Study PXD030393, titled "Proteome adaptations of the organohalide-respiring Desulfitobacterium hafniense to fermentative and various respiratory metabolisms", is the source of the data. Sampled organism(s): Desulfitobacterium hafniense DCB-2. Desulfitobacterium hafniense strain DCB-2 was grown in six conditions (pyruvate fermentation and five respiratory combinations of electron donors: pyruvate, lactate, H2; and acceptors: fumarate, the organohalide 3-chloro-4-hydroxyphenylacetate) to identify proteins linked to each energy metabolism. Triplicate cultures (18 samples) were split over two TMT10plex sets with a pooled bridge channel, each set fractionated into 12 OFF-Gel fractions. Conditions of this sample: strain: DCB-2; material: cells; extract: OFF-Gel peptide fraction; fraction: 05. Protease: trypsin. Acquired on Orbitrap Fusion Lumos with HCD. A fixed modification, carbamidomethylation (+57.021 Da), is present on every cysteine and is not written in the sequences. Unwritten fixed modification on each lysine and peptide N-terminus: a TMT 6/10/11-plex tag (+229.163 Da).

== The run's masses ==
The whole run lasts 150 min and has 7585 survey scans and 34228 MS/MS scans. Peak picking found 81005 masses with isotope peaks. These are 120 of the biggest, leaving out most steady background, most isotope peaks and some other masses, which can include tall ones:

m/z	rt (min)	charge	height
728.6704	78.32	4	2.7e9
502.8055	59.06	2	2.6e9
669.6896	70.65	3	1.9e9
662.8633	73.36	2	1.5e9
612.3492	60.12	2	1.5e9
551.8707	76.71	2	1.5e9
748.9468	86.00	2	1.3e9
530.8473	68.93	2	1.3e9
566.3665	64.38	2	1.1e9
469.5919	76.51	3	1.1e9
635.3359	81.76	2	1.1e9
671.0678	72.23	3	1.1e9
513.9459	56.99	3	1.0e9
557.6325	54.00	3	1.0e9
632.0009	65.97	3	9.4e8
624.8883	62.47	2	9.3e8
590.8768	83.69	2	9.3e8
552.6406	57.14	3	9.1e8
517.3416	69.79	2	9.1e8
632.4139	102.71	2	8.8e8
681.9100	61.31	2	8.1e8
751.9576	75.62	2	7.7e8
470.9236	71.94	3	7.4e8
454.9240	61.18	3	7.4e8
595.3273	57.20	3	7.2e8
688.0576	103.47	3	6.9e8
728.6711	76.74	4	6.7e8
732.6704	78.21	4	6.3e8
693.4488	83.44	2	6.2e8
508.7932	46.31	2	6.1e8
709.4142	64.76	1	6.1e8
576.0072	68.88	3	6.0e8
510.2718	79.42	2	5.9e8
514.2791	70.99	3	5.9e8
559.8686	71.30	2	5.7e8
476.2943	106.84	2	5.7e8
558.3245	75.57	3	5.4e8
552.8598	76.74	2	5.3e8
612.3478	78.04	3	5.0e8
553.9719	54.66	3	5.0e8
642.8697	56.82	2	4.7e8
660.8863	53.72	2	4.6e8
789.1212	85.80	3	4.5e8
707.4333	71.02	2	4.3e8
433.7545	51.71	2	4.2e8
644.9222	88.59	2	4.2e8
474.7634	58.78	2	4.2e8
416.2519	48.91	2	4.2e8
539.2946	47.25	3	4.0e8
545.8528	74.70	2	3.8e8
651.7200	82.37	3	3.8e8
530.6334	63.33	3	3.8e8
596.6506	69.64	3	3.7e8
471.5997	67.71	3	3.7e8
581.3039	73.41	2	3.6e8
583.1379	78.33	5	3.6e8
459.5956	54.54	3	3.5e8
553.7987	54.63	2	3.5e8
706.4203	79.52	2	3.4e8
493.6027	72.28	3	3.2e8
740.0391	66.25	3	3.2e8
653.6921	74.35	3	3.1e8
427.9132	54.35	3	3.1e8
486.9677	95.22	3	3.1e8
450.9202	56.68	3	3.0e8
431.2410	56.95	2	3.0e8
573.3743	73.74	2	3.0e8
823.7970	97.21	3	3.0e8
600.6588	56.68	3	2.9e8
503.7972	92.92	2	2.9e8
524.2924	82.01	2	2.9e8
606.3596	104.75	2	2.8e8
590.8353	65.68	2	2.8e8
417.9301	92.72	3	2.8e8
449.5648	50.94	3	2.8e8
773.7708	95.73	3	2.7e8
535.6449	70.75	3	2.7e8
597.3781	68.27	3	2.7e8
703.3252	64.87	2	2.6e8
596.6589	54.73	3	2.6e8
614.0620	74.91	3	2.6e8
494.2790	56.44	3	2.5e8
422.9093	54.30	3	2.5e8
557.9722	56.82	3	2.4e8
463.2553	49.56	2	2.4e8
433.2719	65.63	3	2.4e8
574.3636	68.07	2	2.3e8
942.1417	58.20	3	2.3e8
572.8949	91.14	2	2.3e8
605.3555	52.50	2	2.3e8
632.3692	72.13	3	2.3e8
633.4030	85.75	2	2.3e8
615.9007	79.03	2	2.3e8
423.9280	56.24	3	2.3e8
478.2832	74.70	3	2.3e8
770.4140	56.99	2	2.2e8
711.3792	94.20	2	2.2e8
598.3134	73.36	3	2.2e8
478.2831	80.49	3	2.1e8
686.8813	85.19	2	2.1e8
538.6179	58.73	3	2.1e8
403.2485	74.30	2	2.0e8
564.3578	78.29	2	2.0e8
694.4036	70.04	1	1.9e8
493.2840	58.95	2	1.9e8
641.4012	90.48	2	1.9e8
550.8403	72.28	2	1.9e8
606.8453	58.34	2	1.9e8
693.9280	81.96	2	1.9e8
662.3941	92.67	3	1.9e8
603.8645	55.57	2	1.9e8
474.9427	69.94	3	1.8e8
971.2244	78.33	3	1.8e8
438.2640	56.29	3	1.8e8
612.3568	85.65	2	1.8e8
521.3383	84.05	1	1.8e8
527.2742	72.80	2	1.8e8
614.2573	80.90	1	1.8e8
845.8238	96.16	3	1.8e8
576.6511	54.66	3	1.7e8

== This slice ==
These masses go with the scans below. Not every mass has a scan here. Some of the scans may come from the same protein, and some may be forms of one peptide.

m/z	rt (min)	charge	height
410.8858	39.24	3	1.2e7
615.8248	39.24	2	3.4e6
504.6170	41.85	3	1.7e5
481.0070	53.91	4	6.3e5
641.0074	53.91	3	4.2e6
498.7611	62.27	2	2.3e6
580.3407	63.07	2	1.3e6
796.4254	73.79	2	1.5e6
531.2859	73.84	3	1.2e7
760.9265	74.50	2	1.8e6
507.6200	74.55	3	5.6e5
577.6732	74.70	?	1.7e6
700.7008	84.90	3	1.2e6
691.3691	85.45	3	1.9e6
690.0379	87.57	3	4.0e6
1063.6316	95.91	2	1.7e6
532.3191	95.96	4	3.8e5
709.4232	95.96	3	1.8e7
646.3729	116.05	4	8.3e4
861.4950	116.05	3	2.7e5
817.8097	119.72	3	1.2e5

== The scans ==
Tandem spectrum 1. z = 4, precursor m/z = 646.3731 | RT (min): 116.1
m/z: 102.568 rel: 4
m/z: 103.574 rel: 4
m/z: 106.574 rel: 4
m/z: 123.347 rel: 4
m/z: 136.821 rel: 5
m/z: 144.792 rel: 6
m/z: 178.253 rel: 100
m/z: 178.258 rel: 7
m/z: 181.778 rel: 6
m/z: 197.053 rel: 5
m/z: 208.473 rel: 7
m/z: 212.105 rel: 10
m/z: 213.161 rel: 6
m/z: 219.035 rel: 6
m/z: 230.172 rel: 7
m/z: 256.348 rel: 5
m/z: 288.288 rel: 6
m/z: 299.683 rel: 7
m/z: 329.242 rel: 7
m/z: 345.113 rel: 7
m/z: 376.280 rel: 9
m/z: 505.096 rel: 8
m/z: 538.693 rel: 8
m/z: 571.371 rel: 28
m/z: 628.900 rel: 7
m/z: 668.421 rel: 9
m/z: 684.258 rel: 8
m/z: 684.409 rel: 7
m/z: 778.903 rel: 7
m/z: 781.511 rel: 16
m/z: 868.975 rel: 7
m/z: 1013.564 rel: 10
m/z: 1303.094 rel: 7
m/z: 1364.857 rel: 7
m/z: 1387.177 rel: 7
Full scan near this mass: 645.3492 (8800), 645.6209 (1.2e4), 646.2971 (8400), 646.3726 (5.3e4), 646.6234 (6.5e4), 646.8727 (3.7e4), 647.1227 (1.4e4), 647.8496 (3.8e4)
Candidate: VLEPLPNAM[Oxidation]FLVELSNGHK
ID confidence: 90%
Other contenders: n/a
From: Translation initiation factor IF-1 (infA, Q250K9)
Explained peaks:
tag ion: 230.172
b1: 329.242
y1: 376.280
b3: 571.371
b4: 668.421
y4: 684.409
b5: 781.511
y7: 1013.564

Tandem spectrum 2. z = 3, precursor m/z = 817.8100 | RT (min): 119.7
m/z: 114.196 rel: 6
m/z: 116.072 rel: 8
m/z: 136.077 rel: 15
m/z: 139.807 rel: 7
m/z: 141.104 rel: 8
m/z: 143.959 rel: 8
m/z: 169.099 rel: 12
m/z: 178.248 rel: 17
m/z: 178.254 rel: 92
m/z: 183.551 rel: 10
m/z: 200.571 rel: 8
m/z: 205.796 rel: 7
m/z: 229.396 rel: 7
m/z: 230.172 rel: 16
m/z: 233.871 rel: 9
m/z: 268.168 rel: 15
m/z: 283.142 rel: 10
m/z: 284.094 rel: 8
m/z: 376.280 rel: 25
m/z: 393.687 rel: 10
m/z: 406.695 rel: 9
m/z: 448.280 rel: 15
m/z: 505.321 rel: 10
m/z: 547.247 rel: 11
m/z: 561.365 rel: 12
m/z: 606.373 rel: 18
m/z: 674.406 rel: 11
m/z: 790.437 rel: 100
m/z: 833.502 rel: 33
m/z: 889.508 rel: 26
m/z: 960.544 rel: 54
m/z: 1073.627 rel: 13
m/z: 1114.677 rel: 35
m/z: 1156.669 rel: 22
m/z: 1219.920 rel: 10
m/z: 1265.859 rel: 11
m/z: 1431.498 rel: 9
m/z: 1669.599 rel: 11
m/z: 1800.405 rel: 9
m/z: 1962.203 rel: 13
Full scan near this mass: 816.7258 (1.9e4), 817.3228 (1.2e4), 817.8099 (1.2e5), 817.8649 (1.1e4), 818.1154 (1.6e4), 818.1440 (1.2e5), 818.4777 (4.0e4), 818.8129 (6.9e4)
Candidate: AFLNDVAITYPAIGGLTEK
ID confidence: 99%
Other contenders: n/a
From: L-lactate permease (Dhaf_3391, B8G2Q9)
Explained peaks:
imm. Y: 136.077
int PA-CO: 141.104
int PA: 169.099
tag ion: 230.172
y1: 376.280
b2: 448.280
y2: 505.321
b3: 561.365
y3: 606.373
b5: 790.437
y6: 833.502
b6: 889.508
b7: 960.544
b8: 1073.627
y9: 1114.677
b9-H2O: 1156.669

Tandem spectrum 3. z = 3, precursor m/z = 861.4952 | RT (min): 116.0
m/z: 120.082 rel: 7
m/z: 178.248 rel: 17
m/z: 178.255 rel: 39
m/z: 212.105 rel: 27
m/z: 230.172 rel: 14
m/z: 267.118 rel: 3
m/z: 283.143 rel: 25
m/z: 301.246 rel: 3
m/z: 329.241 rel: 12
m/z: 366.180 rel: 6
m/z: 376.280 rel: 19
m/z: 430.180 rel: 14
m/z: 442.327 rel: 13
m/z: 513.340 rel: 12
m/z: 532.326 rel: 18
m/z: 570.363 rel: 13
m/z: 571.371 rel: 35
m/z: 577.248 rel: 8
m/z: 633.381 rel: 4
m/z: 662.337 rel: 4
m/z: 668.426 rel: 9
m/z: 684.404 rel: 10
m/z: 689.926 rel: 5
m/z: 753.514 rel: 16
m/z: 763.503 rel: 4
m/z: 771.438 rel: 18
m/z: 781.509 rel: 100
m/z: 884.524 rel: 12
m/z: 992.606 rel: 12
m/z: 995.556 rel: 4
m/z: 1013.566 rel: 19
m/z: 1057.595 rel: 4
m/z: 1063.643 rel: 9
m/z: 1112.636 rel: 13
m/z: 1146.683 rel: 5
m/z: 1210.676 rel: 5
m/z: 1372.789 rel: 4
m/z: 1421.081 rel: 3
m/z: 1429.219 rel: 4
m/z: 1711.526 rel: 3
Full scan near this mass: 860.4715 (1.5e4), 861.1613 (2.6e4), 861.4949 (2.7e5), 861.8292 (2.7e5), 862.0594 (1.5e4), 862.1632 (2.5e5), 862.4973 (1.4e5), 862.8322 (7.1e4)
The same neutral mass as scan 1, in a different charge state and at about the same time. The peaks in common include scan 1's b1, b3, b4, b5, y1, y4 and y7.
Candidate: VLEPLPNAM[Oxidation]FLVELSNGHK
ID confidence: 99%
Other contenders: n/a
From: Translation initiation factor IF-1 (infA, Q250K9)
Explained peaks:
imm. F: 120.082
int PN: 212.105
tag ion: 230.172
int PNA: 283.143
a1: 301.246
b1: 329.241
y1: 376.280
int PNAM[Oxidation]: 430.180
b2: 442.327
y2: 513.340
y3: 570.363
b3: 571.371
int PNAM[Oxidation]F: 577.248
b4: 668.426
y4: 684.404
a5: 753.514
b5-H2O: 763.503
y5: 771.438
b5: 781.509
y6: 884.524
b7: 992.606
y7-H2O: 995.556
y7: 1013.566
b8: 1063.643
y8: 1112.636
b9-CH4SO: 1146.683
b9: 1210.676
y10: 1372.789

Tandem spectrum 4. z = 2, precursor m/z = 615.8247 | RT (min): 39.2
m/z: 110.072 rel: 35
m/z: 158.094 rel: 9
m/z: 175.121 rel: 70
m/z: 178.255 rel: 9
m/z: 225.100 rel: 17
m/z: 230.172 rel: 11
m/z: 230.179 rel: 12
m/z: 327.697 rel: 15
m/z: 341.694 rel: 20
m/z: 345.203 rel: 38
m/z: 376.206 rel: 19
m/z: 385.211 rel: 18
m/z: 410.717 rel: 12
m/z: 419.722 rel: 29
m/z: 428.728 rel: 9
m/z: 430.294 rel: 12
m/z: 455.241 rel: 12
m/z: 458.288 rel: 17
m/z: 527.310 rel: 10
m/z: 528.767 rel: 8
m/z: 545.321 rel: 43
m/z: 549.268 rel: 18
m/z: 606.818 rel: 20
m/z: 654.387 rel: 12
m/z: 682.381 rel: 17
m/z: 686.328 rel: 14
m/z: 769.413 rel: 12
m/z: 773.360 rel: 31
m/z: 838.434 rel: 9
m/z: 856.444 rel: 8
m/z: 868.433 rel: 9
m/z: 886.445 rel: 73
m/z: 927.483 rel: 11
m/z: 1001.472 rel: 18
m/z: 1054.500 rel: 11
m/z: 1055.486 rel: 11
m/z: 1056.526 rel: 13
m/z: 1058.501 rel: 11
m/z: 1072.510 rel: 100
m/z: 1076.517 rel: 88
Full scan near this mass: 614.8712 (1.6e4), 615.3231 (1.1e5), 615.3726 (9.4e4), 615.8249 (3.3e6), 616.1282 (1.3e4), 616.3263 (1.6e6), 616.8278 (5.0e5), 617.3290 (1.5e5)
Candidate: DISHSSAER
ID confidence: 99%
Other contenders: n/a
From: Adenylosuccinate lyase (Dhaf_1473, B8FP00)
Explained peaks:
imm. H: 110.072
y1-NH3: 158.094
y1: 175.121
int SH: 225.100
tag ion: 230.172
b4 2+: 341.694
b1: 345.203
b5-H2O 2+: 376.206
b5 2+: 385.211
b6-H2O 2+: 419.722
b6 2+: 428.728
a2: 430.294
b7-H2O 2+: 455.241
b2: 458.288
b3-H2O: 527.310
b8 2+: 528.767
b3: 545.321
y5: 549.268
parent-H2O 2+: 606.818
a4: 654.387
b4: 682.381
y6: 686.328
b5: 769.413
y7: 773.360
b6-H2O: 838.434
b6: 856.444
y8-H2O: 868.433
y8: 886.445
b7: 927.483
b8: 1056.526

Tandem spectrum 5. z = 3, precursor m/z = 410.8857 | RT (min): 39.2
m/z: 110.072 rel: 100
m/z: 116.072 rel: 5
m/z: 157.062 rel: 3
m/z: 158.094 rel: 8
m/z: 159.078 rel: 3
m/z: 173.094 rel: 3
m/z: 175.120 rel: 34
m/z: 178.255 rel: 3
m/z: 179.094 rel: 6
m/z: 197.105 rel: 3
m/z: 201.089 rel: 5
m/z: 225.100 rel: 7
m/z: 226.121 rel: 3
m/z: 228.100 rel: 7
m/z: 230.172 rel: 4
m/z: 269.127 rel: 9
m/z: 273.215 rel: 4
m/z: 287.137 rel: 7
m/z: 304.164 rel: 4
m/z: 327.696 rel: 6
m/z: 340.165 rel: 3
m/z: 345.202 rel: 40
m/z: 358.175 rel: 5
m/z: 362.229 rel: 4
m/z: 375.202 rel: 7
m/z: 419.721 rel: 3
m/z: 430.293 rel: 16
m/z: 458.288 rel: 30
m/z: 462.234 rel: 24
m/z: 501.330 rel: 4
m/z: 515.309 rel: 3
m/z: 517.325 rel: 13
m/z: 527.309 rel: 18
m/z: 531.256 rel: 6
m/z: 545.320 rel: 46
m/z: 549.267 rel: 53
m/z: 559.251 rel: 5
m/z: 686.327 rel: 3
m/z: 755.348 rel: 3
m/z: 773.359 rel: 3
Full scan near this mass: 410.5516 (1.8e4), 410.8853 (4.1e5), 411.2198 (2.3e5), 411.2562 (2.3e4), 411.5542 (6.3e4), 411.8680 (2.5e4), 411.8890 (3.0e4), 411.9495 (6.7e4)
The same neutral mass as scan 4, in a different charge state and at about the same time. Recurring here: scan 4's b1, b2, b3, y1, y5, y6 and y7.
Candidate: DISHSSAER
ID confidence: 99%
Other contenders: n/a
From: Adenylosuccinate lyase (Dhaf_1473, B8FP00)
Explained peaks:
imm. H: 110.072
y1-NH3: 158.094
int SA: 159.078
int AE-CO: 173.094
y1: 175.120
int SH-CO: 197.105
int AE: 201.089
int SH: 225.100
tag ion: 230.172
y2-NH3: 287.137
y2: 304.164
b1: 345.202
y3-NH3: 358.175
y3: 375.202
b6-H2O 2+: 419.721
a2: 430.293
b2: 458.288
y4: 462.234
a3: 517.325
b3-H2O: 527.309
y5-H2O: 531.256
b3: 545.320
y5: 549.267
y6: 686.327
y7-H2O: 755.348
y7: 773.359

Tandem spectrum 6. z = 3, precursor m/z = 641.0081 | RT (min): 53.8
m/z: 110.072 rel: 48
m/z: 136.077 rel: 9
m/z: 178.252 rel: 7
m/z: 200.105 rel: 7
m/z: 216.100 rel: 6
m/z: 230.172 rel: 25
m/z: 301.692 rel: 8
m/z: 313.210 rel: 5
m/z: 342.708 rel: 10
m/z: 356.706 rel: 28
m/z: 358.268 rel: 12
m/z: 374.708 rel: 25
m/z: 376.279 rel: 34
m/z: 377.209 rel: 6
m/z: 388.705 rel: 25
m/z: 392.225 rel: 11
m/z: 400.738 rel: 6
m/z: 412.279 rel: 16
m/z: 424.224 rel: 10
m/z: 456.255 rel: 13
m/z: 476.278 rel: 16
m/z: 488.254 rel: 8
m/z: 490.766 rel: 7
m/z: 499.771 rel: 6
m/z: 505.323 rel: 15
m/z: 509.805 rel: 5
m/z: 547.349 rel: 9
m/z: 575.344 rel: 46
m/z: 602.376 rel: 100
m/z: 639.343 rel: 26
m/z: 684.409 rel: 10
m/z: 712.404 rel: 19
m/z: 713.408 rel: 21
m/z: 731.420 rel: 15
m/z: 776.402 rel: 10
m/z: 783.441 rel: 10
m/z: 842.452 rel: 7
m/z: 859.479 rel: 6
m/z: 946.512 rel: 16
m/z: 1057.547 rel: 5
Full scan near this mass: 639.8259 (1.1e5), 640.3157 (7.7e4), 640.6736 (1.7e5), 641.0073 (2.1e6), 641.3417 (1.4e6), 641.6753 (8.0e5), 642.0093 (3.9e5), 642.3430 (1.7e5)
Candidate: M[Oxidation]VYHAQSQEPEK
ID confidence: 99%
Other contenders: n/a
From: Formamidopyrimidine-DNA glycosylase (mutM, B8FU83)
Explained peaks:
imm. H: 110.072
imm. Y: 136.077
int AQ: 200.105
int QS: 216.100
tag ion: 230.172
y3 2+: 301.692
y1-H2O: 358.268
y1: 376.279
b1: 377.209
b4 2+: 388.705
b2-CH4SO: 412.279
b5 2+: 424.224
b2: 476.278
b6 2+: 488.254
y2: 505.323
b3-CH4SO: 575.344
y3: 602.376
b3: 639.343
b4-CH4SO: 712.404
y4-H2O: 713.408
y4: 731.420
b4: 776.402
b5-CH4SO: 783.441
y5-NH3: 842.452
y5: 859.479
y6: 946.512
y7-NH3: 1057.547

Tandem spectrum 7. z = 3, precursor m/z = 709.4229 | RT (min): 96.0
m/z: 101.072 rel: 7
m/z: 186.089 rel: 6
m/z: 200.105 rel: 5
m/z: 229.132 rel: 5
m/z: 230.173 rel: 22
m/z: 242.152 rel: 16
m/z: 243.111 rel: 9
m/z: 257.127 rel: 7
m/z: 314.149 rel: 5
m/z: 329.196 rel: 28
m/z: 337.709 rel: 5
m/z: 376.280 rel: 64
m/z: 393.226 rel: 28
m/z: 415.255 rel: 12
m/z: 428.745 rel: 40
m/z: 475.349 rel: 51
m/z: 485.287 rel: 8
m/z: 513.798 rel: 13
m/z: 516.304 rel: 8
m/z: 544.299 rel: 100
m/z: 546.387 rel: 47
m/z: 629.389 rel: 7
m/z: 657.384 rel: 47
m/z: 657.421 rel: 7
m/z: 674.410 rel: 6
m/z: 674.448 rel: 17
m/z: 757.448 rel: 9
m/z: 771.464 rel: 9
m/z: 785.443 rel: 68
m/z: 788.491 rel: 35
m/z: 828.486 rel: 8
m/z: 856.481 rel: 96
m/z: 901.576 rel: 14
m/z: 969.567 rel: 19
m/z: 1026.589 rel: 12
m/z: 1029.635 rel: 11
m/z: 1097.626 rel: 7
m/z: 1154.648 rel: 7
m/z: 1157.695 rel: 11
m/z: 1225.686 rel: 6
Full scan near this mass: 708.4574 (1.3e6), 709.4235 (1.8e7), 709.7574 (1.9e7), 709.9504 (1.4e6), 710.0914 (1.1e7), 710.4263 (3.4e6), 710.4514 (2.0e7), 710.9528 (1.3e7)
Candidate: GGAELQAIGAGALNQAVK
ID confidence: 99%
Other contenders: n/a
From: Stage V sporulation protein S (Dhaf_3101, B8G063)
Explained peaks:
imm. Q: 101.072
int GAG: 186.089
int QA: 200.105
tag ion: 230.173
int LQ: 242.152
int NQ: 243.111
int GAGA: 257.127
int NQA: 314.149
y1: 376.280
b3: 415.255
y2: 475.349
a4: 516.304
b4: 544.299
y3: 546.387
a5: 629.389
b5: 657.384
y4-NH3: 657.421
y4: 674.448
a6: 757.448
y5-NH3: 771.464
b6: 785.443
y5: 788.491
a7: 828.486
b7: 856.481
y6: 901.576
b8: 969.567
b9: 1026.589
y8: 1029.635
b10: 1097.626
b11: 1154.648
y10: 1157.695
b12: 1225.686

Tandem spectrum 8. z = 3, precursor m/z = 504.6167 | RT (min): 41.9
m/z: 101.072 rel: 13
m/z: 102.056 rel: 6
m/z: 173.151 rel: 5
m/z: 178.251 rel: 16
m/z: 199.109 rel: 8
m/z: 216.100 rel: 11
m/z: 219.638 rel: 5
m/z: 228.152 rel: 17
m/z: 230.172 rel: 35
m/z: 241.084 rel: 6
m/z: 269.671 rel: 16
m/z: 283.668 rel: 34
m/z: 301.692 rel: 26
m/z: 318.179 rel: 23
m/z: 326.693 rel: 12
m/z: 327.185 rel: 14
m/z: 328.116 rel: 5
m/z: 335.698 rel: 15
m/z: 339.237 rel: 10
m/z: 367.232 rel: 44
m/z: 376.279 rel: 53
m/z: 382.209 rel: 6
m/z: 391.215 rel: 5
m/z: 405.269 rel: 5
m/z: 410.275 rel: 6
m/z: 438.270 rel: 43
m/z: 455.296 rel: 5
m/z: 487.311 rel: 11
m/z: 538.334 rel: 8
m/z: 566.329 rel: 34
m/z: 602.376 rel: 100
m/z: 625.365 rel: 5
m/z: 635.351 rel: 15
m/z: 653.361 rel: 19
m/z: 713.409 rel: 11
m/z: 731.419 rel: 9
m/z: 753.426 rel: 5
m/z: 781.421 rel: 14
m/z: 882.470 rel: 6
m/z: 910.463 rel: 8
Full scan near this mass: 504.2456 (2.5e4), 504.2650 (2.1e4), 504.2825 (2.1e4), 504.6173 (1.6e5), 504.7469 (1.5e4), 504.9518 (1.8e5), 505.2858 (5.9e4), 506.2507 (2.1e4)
Compared with scan 6, this peptide measures about 409.17 Da lighter. The peaks in common include scan 6's y1, y3, y3 2+ and y4. Shifted by that mass, divided by the ion's charge: scan 6's b4 to 367.232 (b1 here), b5 2+ to 219.638 (b2 2+ here), b6 2+ to 283.668 (b3 2+ here).
Candidate: HAQSQEPEK
ID confidence: 99%
Other contenders: n/a
From: Formamidopyrimidine-DNA glycosylase (mutM, B8FU83)
Explained peaks:
imm. Q: 101.072
imm. E: 102.056
int QS: 216.100
b2 2+: 219.638
tag ion: 230.172
b3 2+: 283.668
y3 2+: 301.692
b4-H2O 2+: 318.179
b4 2+: 327.185
a1: 339.237
b1: 367.232
y1: 376.279
b5-H2O 2+: 382.209
b5 2+: 391.215
a2: 410.275
b2: 438.270
y2-H2O: 487.311
a3: 538.334
b3: 566.329
y3: 602.376
a4: 625.365
b4-H2O: 635.351
b4: 653.361
y4-H2O: 713.409
y4: 731.419
a5: 753.426
b5: 781.421
a6: 882.470
b6: 910.463

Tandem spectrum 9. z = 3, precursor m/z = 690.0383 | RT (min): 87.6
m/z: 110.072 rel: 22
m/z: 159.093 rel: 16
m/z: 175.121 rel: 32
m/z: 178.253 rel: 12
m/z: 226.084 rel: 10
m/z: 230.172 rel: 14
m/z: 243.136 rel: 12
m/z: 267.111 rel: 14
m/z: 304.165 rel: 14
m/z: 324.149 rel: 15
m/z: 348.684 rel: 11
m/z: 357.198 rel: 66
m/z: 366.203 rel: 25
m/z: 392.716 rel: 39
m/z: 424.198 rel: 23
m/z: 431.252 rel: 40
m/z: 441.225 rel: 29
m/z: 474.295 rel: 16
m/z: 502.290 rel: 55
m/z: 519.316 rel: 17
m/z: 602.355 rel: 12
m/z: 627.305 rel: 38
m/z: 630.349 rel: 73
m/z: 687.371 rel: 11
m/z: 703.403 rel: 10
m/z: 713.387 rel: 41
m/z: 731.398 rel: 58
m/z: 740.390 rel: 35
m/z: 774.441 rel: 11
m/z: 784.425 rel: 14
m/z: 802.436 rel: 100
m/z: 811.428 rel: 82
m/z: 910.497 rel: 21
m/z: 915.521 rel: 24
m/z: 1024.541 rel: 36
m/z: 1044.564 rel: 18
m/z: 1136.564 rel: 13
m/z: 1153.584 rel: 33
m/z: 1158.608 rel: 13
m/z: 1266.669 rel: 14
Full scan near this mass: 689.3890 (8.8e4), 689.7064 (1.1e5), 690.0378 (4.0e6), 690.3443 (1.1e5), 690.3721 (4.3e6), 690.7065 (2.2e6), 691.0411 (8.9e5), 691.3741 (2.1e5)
Candidate: SNAQTALENVALWHER
ID confidence: 99%
Other contenders: n/a
From: Adenylosuccinate lyase (Dhaf_1473, B8FP00)
Explained peaks:
imm. H: 110.072
imm. W: 159.093
y1: 175.121
tag ion: 230.172
int LE: 243.136
int HE: 267.111
y2: 304.165
int WH: 324.149
y3-NH3: 424.198
b2: 431.252
y3: 441.225
a3: 474.295
b3: 502.290
a4: 602.355
y4: 627.305
b4: 630.349
a5: 703.403
b5-H2O: 713.387
b5: 731.398
y5: 740.390
a6: 774.441
b6-H2O: 784.425
b6: 802.436
y6: 811.428
y7: 910.497
b7: 915.521
y8: 1024.541
b8: 1044.564
y9-NH3: 1136.564
y9: 1153.584
b9: 1158.608
y10: 1266.669

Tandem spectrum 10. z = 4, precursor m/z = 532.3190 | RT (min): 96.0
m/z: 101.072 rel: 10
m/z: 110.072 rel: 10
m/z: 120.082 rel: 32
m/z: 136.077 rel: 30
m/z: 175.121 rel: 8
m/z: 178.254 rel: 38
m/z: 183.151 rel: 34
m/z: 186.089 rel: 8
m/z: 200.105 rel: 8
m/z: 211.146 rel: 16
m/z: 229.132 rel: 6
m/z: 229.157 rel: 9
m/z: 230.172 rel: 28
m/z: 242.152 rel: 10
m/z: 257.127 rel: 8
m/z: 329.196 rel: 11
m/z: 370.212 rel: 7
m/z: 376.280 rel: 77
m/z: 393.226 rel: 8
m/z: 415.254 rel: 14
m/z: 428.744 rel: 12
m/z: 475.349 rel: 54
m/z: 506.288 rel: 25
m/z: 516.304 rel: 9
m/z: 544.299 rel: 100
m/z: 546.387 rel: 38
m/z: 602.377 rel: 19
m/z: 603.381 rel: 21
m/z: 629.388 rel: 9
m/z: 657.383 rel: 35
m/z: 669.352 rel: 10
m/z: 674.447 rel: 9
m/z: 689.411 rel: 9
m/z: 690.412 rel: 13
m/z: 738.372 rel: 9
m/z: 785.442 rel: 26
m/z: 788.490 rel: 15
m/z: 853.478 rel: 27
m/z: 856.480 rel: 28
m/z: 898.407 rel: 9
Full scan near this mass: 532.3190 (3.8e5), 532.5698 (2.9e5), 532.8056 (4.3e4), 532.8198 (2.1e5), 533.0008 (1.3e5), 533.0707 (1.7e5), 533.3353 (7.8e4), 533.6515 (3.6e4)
The same neutral mass as scan 7, in a different charge state and at about the same time. Shared peaks include that scan's b5, b6, b7, y1, y2, y3, y4 and y5.
Candidate: GGAELQAIGAGALNQAVK
ID confidence: 99%
Other contenders: n/a
From: Stage V sporulation protein S (Dhaf_3101, B8G063)
Explained peaks:
imm. Q: 101.072
int GAG: 186.089
int QA: 200.105
tag ion: 230.172
int LQ: 242.152
int GAGA: 257.127
int QAIG: 370.212
y1: 376.280
b3: 415.254
y2: 475.349
a4: 516.304
b4: 544.299
y3: 546.387
a5: 629.388
b5: 657.383
y4: 674.447
b6: 785.442
y5: 788.490
b7: 856.480

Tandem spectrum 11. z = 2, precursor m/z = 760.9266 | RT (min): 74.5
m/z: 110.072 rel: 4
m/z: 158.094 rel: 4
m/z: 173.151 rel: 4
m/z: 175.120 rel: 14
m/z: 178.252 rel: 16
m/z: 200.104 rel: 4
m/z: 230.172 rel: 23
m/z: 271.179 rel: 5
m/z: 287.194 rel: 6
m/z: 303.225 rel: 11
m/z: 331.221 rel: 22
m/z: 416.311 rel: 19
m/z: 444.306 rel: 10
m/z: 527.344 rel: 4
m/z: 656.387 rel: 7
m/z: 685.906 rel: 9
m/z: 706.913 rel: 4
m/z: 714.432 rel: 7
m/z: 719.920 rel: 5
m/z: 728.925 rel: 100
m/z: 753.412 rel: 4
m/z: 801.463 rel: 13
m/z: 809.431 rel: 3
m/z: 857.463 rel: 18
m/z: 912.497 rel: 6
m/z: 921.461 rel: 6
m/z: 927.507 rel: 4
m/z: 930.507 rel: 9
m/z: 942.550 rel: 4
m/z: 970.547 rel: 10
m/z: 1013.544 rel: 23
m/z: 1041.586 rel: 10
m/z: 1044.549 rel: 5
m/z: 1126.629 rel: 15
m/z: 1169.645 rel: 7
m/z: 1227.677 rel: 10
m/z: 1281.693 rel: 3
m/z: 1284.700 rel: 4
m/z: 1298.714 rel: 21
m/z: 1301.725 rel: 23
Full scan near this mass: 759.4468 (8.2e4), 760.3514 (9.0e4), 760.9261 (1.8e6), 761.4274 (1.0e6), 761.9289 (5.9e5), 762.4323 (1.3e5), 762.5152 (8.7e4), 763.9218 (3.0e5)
Candidate: TIM[Oxidation]ESGGLAQIR
ID confidence: 99%
Other contenders: n/a
From: L-lactate permease (Dhaf_3391, B8G2Q9)
Explained peaks:
y1-NH3: 158.094
y1: 175.120
tag ion: 230.172
y2-NH3: 271.179
a1: 303.225
b1: 331.221
a2: 416.311
b2: 444.306
b3-CH4SO: 527.344
b4-CH4SO: 656.387
y7: 714.432
parent-CH4SO 2+: 728.925
y8: 801.463
b7-CH4SO: 857.463
y9-H2O: 912.497
b7: 921.461
y9: 930.507
b8-CH4SO: 970.547
y10-CH4SO: 1013.544
b9-CH4SO: 1041.586
y11-CH4SO: 1126.629
b10-CH4SO: 1169.645

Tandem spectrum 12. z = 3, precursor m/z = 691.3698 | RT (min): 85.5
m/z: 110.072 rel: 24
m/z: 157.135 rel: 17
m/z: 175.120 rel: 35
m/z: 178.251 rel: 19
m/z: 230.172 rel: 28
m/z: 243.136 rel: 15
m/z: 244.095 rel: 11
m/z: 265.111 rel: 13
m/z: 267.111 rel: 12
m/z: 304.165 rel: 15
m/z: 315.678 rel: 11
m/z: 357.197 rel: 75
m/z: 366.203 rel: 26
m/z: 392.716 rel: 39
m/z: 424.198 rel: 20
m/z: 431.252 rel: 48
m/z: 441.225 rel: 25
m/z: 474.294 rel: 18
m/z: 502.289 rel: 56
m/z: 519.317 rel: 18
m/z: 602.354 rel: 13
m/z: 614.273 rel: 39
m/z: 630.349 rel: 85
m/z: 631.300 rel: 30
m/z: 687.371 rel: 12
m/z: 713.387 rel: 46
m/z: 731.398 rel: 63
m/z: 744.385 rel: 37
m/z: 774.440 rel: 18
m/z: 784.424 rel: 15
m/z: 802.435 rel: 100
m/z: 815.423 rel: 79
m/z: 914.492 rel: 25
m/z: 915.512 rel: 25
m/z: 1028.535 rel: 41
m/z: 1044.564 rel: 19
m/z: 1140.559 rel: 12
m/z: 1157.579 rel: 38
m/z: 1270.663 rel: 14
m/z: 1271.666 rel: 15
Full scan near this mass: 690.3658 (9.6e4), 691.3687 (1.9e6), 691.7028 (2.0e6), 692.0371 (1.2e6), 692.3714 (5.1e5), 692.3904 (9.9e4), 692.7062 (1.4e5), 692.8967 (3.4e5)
Compared with scan 9, this peptide measures about 3.99 Da heavier. Recurring here: that scan's b4, b5, b6, b7, b8, y1, y2 and y3. Shifted by that mass: that scan's y4 to 631.300, y5 to 744.385, y6 to 815.423, y7 to 914.492, y8 to 1028.535.
Candidate: SNAQTALENVALW[Trp->Kynurenin]HER
ID confidence: 90%
Other contenders: n/a
From: Adenylosuccinate lyase (Dhaf_1473, B8FP00)
Explained peaks:
imm. H: 110.072
y1: 175.120
tag ion: 230.172
int LE: 243.136
int EN: 244.095
int HE: 267.111
y2: 304.165
y3-NH3: 424.198
b2: 431.252
y3: 441.225
a3: 474.294
b3: 502.289
a4: 602.354
y4-NH3: 614.273
b4: 630.349
y4: 631.300
b5-H2O: 713.387
b5: 731.398
y5: 744.385
a6: 774.440
b6-H2O: 784.424
b6: 802.435
y6: 815.423
y7: 914.492
b7: 915.512
y8: 1028.535
b8: 1044.564
y9-NH3: 1140.559
y9: 1157.579
y10: 1270.663
y10 13C: 1271.666

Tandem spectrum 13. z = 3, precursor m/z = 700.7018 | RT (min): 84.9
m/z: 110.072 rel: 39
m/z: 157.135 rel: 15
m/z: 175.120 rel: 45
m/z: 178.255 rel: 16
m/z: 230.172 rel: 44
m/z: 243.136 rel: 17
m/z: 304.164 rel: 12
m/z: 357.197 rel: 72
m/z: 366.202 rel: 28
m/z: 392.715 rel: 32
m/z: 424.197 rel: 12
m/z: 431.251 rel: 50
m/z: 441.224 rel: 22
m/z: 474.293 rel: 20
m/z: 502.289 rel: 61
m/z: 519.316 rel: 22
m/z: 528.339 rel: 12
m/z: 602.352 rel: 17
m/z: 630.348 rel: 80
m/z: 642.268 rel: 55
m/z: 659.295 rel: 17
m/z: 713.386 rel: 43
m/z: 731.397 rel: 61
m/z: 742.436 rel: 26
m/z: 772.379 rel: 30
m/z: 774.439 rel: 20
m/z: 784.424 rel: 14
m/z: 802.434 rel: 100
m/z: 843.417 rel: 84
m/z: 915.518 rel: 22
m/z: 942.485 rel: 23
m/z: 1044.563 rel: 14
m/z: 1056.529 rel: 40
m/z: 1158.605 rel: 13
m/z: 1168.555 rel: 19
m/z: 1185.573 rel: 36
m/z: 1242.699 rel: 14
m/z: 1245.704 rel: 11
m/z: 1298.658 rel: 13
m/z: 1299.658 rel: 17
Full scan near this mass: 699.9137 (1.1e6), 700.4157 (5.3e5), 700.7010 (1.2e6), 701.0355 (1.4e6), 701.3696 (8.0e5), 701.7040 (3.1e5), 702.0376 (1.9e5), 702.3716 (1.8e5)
Compared with scan 9, this peptide measures about 31.99 Da heavier. The peaks in common include scan 9's b5, b6, b7, b8, b9, y1, y2 and y3. Shifted by that mass: that scan's y4 to 659.295, y5 to 772.379, y6 to 843.417, y7 to 942.485, y8 to 1056.529.
Candidate: SNAQTALENVALW[Dioxidation]HER
ID confidence: 90%
Other contenders: n/a
From: Adenylosuccinate lyase (Dhaf_1473, B8FP00)
Explained peaks:
imm. H: 110.072
y1: 175.120
tag ion: 230.172
int LE: 243.136
y2: 304.164
y3-NH3: 424.197
b2: 431.251
y3: 441.224
a3: 474.293
b3: 502.289
a4: 602.352
b4: 630.348
y4-NH3: 642.268
y4: 659.295
b5-H2O: 713.386
b5: 731.397
y5: 772.379
a6: 774.439
b6-H2O: 784.424
b6: 802.434
y6: 843.417
b7: 915.518
y7: 942.485
b8: 1044.563
y8: 1056.529
b9: 1158.605
y9-NH3: 1168.555
y9: 1185.573
y10: 1298.658
y10 13C: 1299.658

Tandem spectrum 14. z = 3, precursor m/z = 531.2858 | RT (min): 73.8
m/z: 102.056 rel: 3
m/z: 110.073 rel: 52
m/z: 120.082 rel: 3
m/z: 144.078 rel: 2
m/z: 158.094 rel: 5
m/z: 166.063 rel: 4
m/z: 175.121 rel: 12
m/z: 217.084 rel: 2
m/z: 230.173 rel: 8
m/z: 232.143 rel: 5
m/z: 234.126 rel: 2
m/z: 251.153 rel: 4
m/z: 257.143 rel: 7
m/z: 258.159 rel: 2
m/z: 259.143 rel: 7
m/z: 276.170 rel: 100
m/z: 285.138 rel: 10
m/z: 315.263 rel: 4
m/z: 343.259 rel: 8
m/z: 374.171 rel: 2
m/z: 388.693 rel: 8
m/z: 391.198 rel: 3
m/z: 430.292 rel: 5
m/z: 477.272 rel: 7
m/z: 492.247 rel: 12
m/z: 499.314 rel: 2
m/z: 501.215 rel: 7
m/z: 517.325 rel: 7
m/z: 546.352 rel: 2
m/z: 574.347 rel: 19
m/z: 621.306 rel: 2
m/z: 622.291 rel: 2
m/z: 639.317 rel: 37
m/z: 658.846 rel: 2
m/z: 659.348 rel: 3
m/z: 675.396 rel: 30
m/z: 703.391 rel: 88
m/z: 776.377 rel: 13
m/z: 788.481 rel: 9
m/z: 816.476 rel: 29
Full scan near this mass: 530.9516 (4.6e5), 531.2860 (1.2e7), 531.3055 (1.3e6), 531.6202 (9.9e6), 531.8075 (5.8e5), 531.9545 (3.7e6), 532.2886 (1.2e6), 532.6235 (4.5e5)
Candidate: LSSGEIHFTDTR
ID confidence: 99%
Other contenders: n/a
From: Formamidopyrimidine-DNA glycosylase (mutM, B8FU83)
Explained peaks:
imm. E: 102.056
imm. H: 110.073
imm. F: 120.082
y1-NH3: 158.094
y1: 175.121
int TD: 217.084
tag ion: 230.173
int IH: 251.153
int HF-CO: 257.143
y2-H2O: 258.159
y2-NH3: 259.143
y2: 276.170
int HF: 285.138
a1: 315.263
b1: 343.259
y3-NH3: 374.171
y6 2+: 388.693
y3: 391.198
b2: 430.292
b7 2+: 477.272
y4: 492.247
b3-H2O: 499.314
int HFTD: 501.215
b3: 517.325
a4: 546.352
b4: 574.347
y5-H2O: 621.306
y5-NH3: 622.291
y5: 639.317
b10 2+: 658.846
b10 2+ 13C: 659.348
a5: 675.396
b5: 703.391
y6: 776.377
a6: 788.481
b6: 816.476

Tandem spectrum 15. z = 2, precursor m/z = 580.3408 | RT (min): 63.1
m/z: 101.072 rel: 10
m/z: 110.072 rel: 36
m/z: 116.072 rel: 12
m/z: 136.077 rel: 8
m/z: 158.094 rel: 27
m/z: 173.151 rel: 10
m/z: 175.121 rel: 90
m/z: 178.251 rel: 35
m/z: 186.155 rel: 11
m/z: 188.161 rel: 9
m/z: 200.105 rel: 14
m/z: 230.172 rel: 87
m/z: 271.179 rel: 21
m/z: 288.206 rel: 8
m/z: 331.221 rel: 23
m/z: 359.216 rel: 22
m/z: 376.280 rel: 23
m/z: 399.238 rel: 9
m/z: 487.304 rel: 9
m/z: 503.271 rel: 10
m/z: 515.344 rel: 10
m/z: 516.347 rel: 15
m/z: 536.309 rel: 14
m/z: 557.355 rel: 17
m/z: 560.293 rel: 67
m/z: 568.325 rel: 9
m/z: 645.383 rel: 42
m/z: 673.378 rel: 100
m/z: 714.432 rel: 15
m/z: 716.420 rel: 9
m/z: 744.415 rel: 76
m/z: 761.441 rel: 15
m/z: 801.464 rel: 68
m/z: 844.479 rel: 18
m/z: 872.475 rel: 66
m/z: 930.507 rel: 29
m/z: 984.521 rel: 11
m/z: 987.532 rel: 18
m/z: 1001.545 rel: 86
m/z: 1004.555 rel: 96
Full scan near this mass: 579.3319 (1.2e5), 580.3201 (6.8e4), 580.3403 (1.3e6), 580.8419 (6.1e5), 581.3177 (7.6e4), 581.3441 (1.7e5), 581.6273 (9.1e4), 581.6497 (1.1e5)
Relative to scan 11, the neutral mass is about 361.17 Da lighter. The peaks in common include that scan's y1, y7 and y8. Moved by the same mass: that scan's b7 to 560.293 (b4 here).
Candidate: ESGGLAQIR
ID confidence: 99%
Other contenders: n/a
From: L-lactate permease (Dhaf_3391, B8G2Q9)
Explained peaks:
imm. Q: 101.072
y1-NH3: 158.094
y1: 175.121
int AQ: 200.105
tag ion: 230.172
y2-NH3: 271.179
y2: 288.206
a1: 331.221
b1: 359.216
y3-NH3: 399.238
y4: 487.304
b3: 503.271
b4: 560.293
a5: 645.383
b5: 673.378
y7: 714.432
a6: 716.420
b6: 744.415
y8: 801.464
a7: 844.479
b7: 872.475

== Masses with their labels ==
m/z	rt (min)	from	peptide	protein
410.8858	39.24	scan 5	DISHSSAER	Adenylosuccinate lyase (B8FP00)
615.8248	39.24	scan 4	DISHSSAER	Adenylosuccinate lyase (B8FP00)
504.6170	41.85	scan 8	HAQSQEPEK	mutM
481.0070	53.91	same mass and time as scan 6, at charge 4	M[Oxidation]VYHAQSQEPEK	mutM
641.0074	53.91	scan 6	M[Oxidation]VYHAQSQEPEK	mutM
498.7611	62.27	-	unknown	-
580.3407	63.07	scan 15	ESGGLAQIR	L-lactate permease (B8G2Q9)
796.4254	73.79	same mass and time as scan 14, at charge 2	LSSGEIHFTDTR	mutM
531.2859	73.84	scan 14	LSSGEIHFTDTR	mutM
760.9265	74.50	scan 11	TIM[Oxidation]ESGGLAQIR	L-lactate permease (B8G2Q9)
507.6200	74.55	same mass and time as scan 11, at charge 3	TIM[Oxidation]ESGGLAQIR	L-lactate permease (B8G2Q9)
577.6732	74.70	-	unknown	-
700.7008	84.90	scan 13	SNAQTALENVALW[Dioxidation]HER	Adenylosuccinate lyase (B8FP00)
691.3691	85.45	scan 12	SNAQTALENVALW[Trp->Kynurenin]HER	Adenylosuccinate lyase (B8FP00)
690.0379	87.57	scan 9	SNAQTALENVALWHER	Adenylosuccinate lyase (B8FP00)
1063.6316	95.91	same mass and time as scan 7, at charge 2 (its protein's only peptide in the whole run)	GGAELQAIGAGALNQAVK	Stage V sporulation protein S (B8G063) (rests on one peptide)
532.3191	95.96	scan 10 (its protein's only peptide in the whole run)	GGAELQAIGAGALNQAVK	Stage V sporulation protein S (B8G063) (rests on one peptide)
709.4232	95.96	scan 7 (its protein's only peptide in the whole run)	GGAELQAIGAGALNQAVK	Stage V sporulation protein S (B8G063) (rests on one peptide)
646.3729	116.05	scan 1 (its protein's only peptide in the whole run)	VLEPLPNAM[Oxidation]FLVELSNGHK	infA (rests on one peptide)
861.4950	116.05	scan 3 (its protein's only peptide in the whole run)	VLEPLPNAM[Oxidation]FLVELSNGHK	infA (rests on one peptide)
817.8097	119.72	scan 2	AFLNDVAITYPAIGGLTEK	L-lactate permease (B8G2Q9)

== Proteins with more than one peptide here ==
- Scans 2, 11 and 15: 3 peptides of L-lactate permease (Dhaf_3391, B8G2Q9). These scans cover residues 81-92 and 361-379 of its 623 residues.
- Scans 4, 5, 9, 12 and 13: 2 peptides of Adenylosuccinate lyase (Dhaf_1473, B8FP00). These scans cover residues 286-310 of its 431 residues.
- Scans 6, 8 and 14: 3 peptides of Formamidopyrimidine-DNA glycosylase (mutM, B8FU83). These scans cover residues 81-92 and 100-111 of its 273 residues.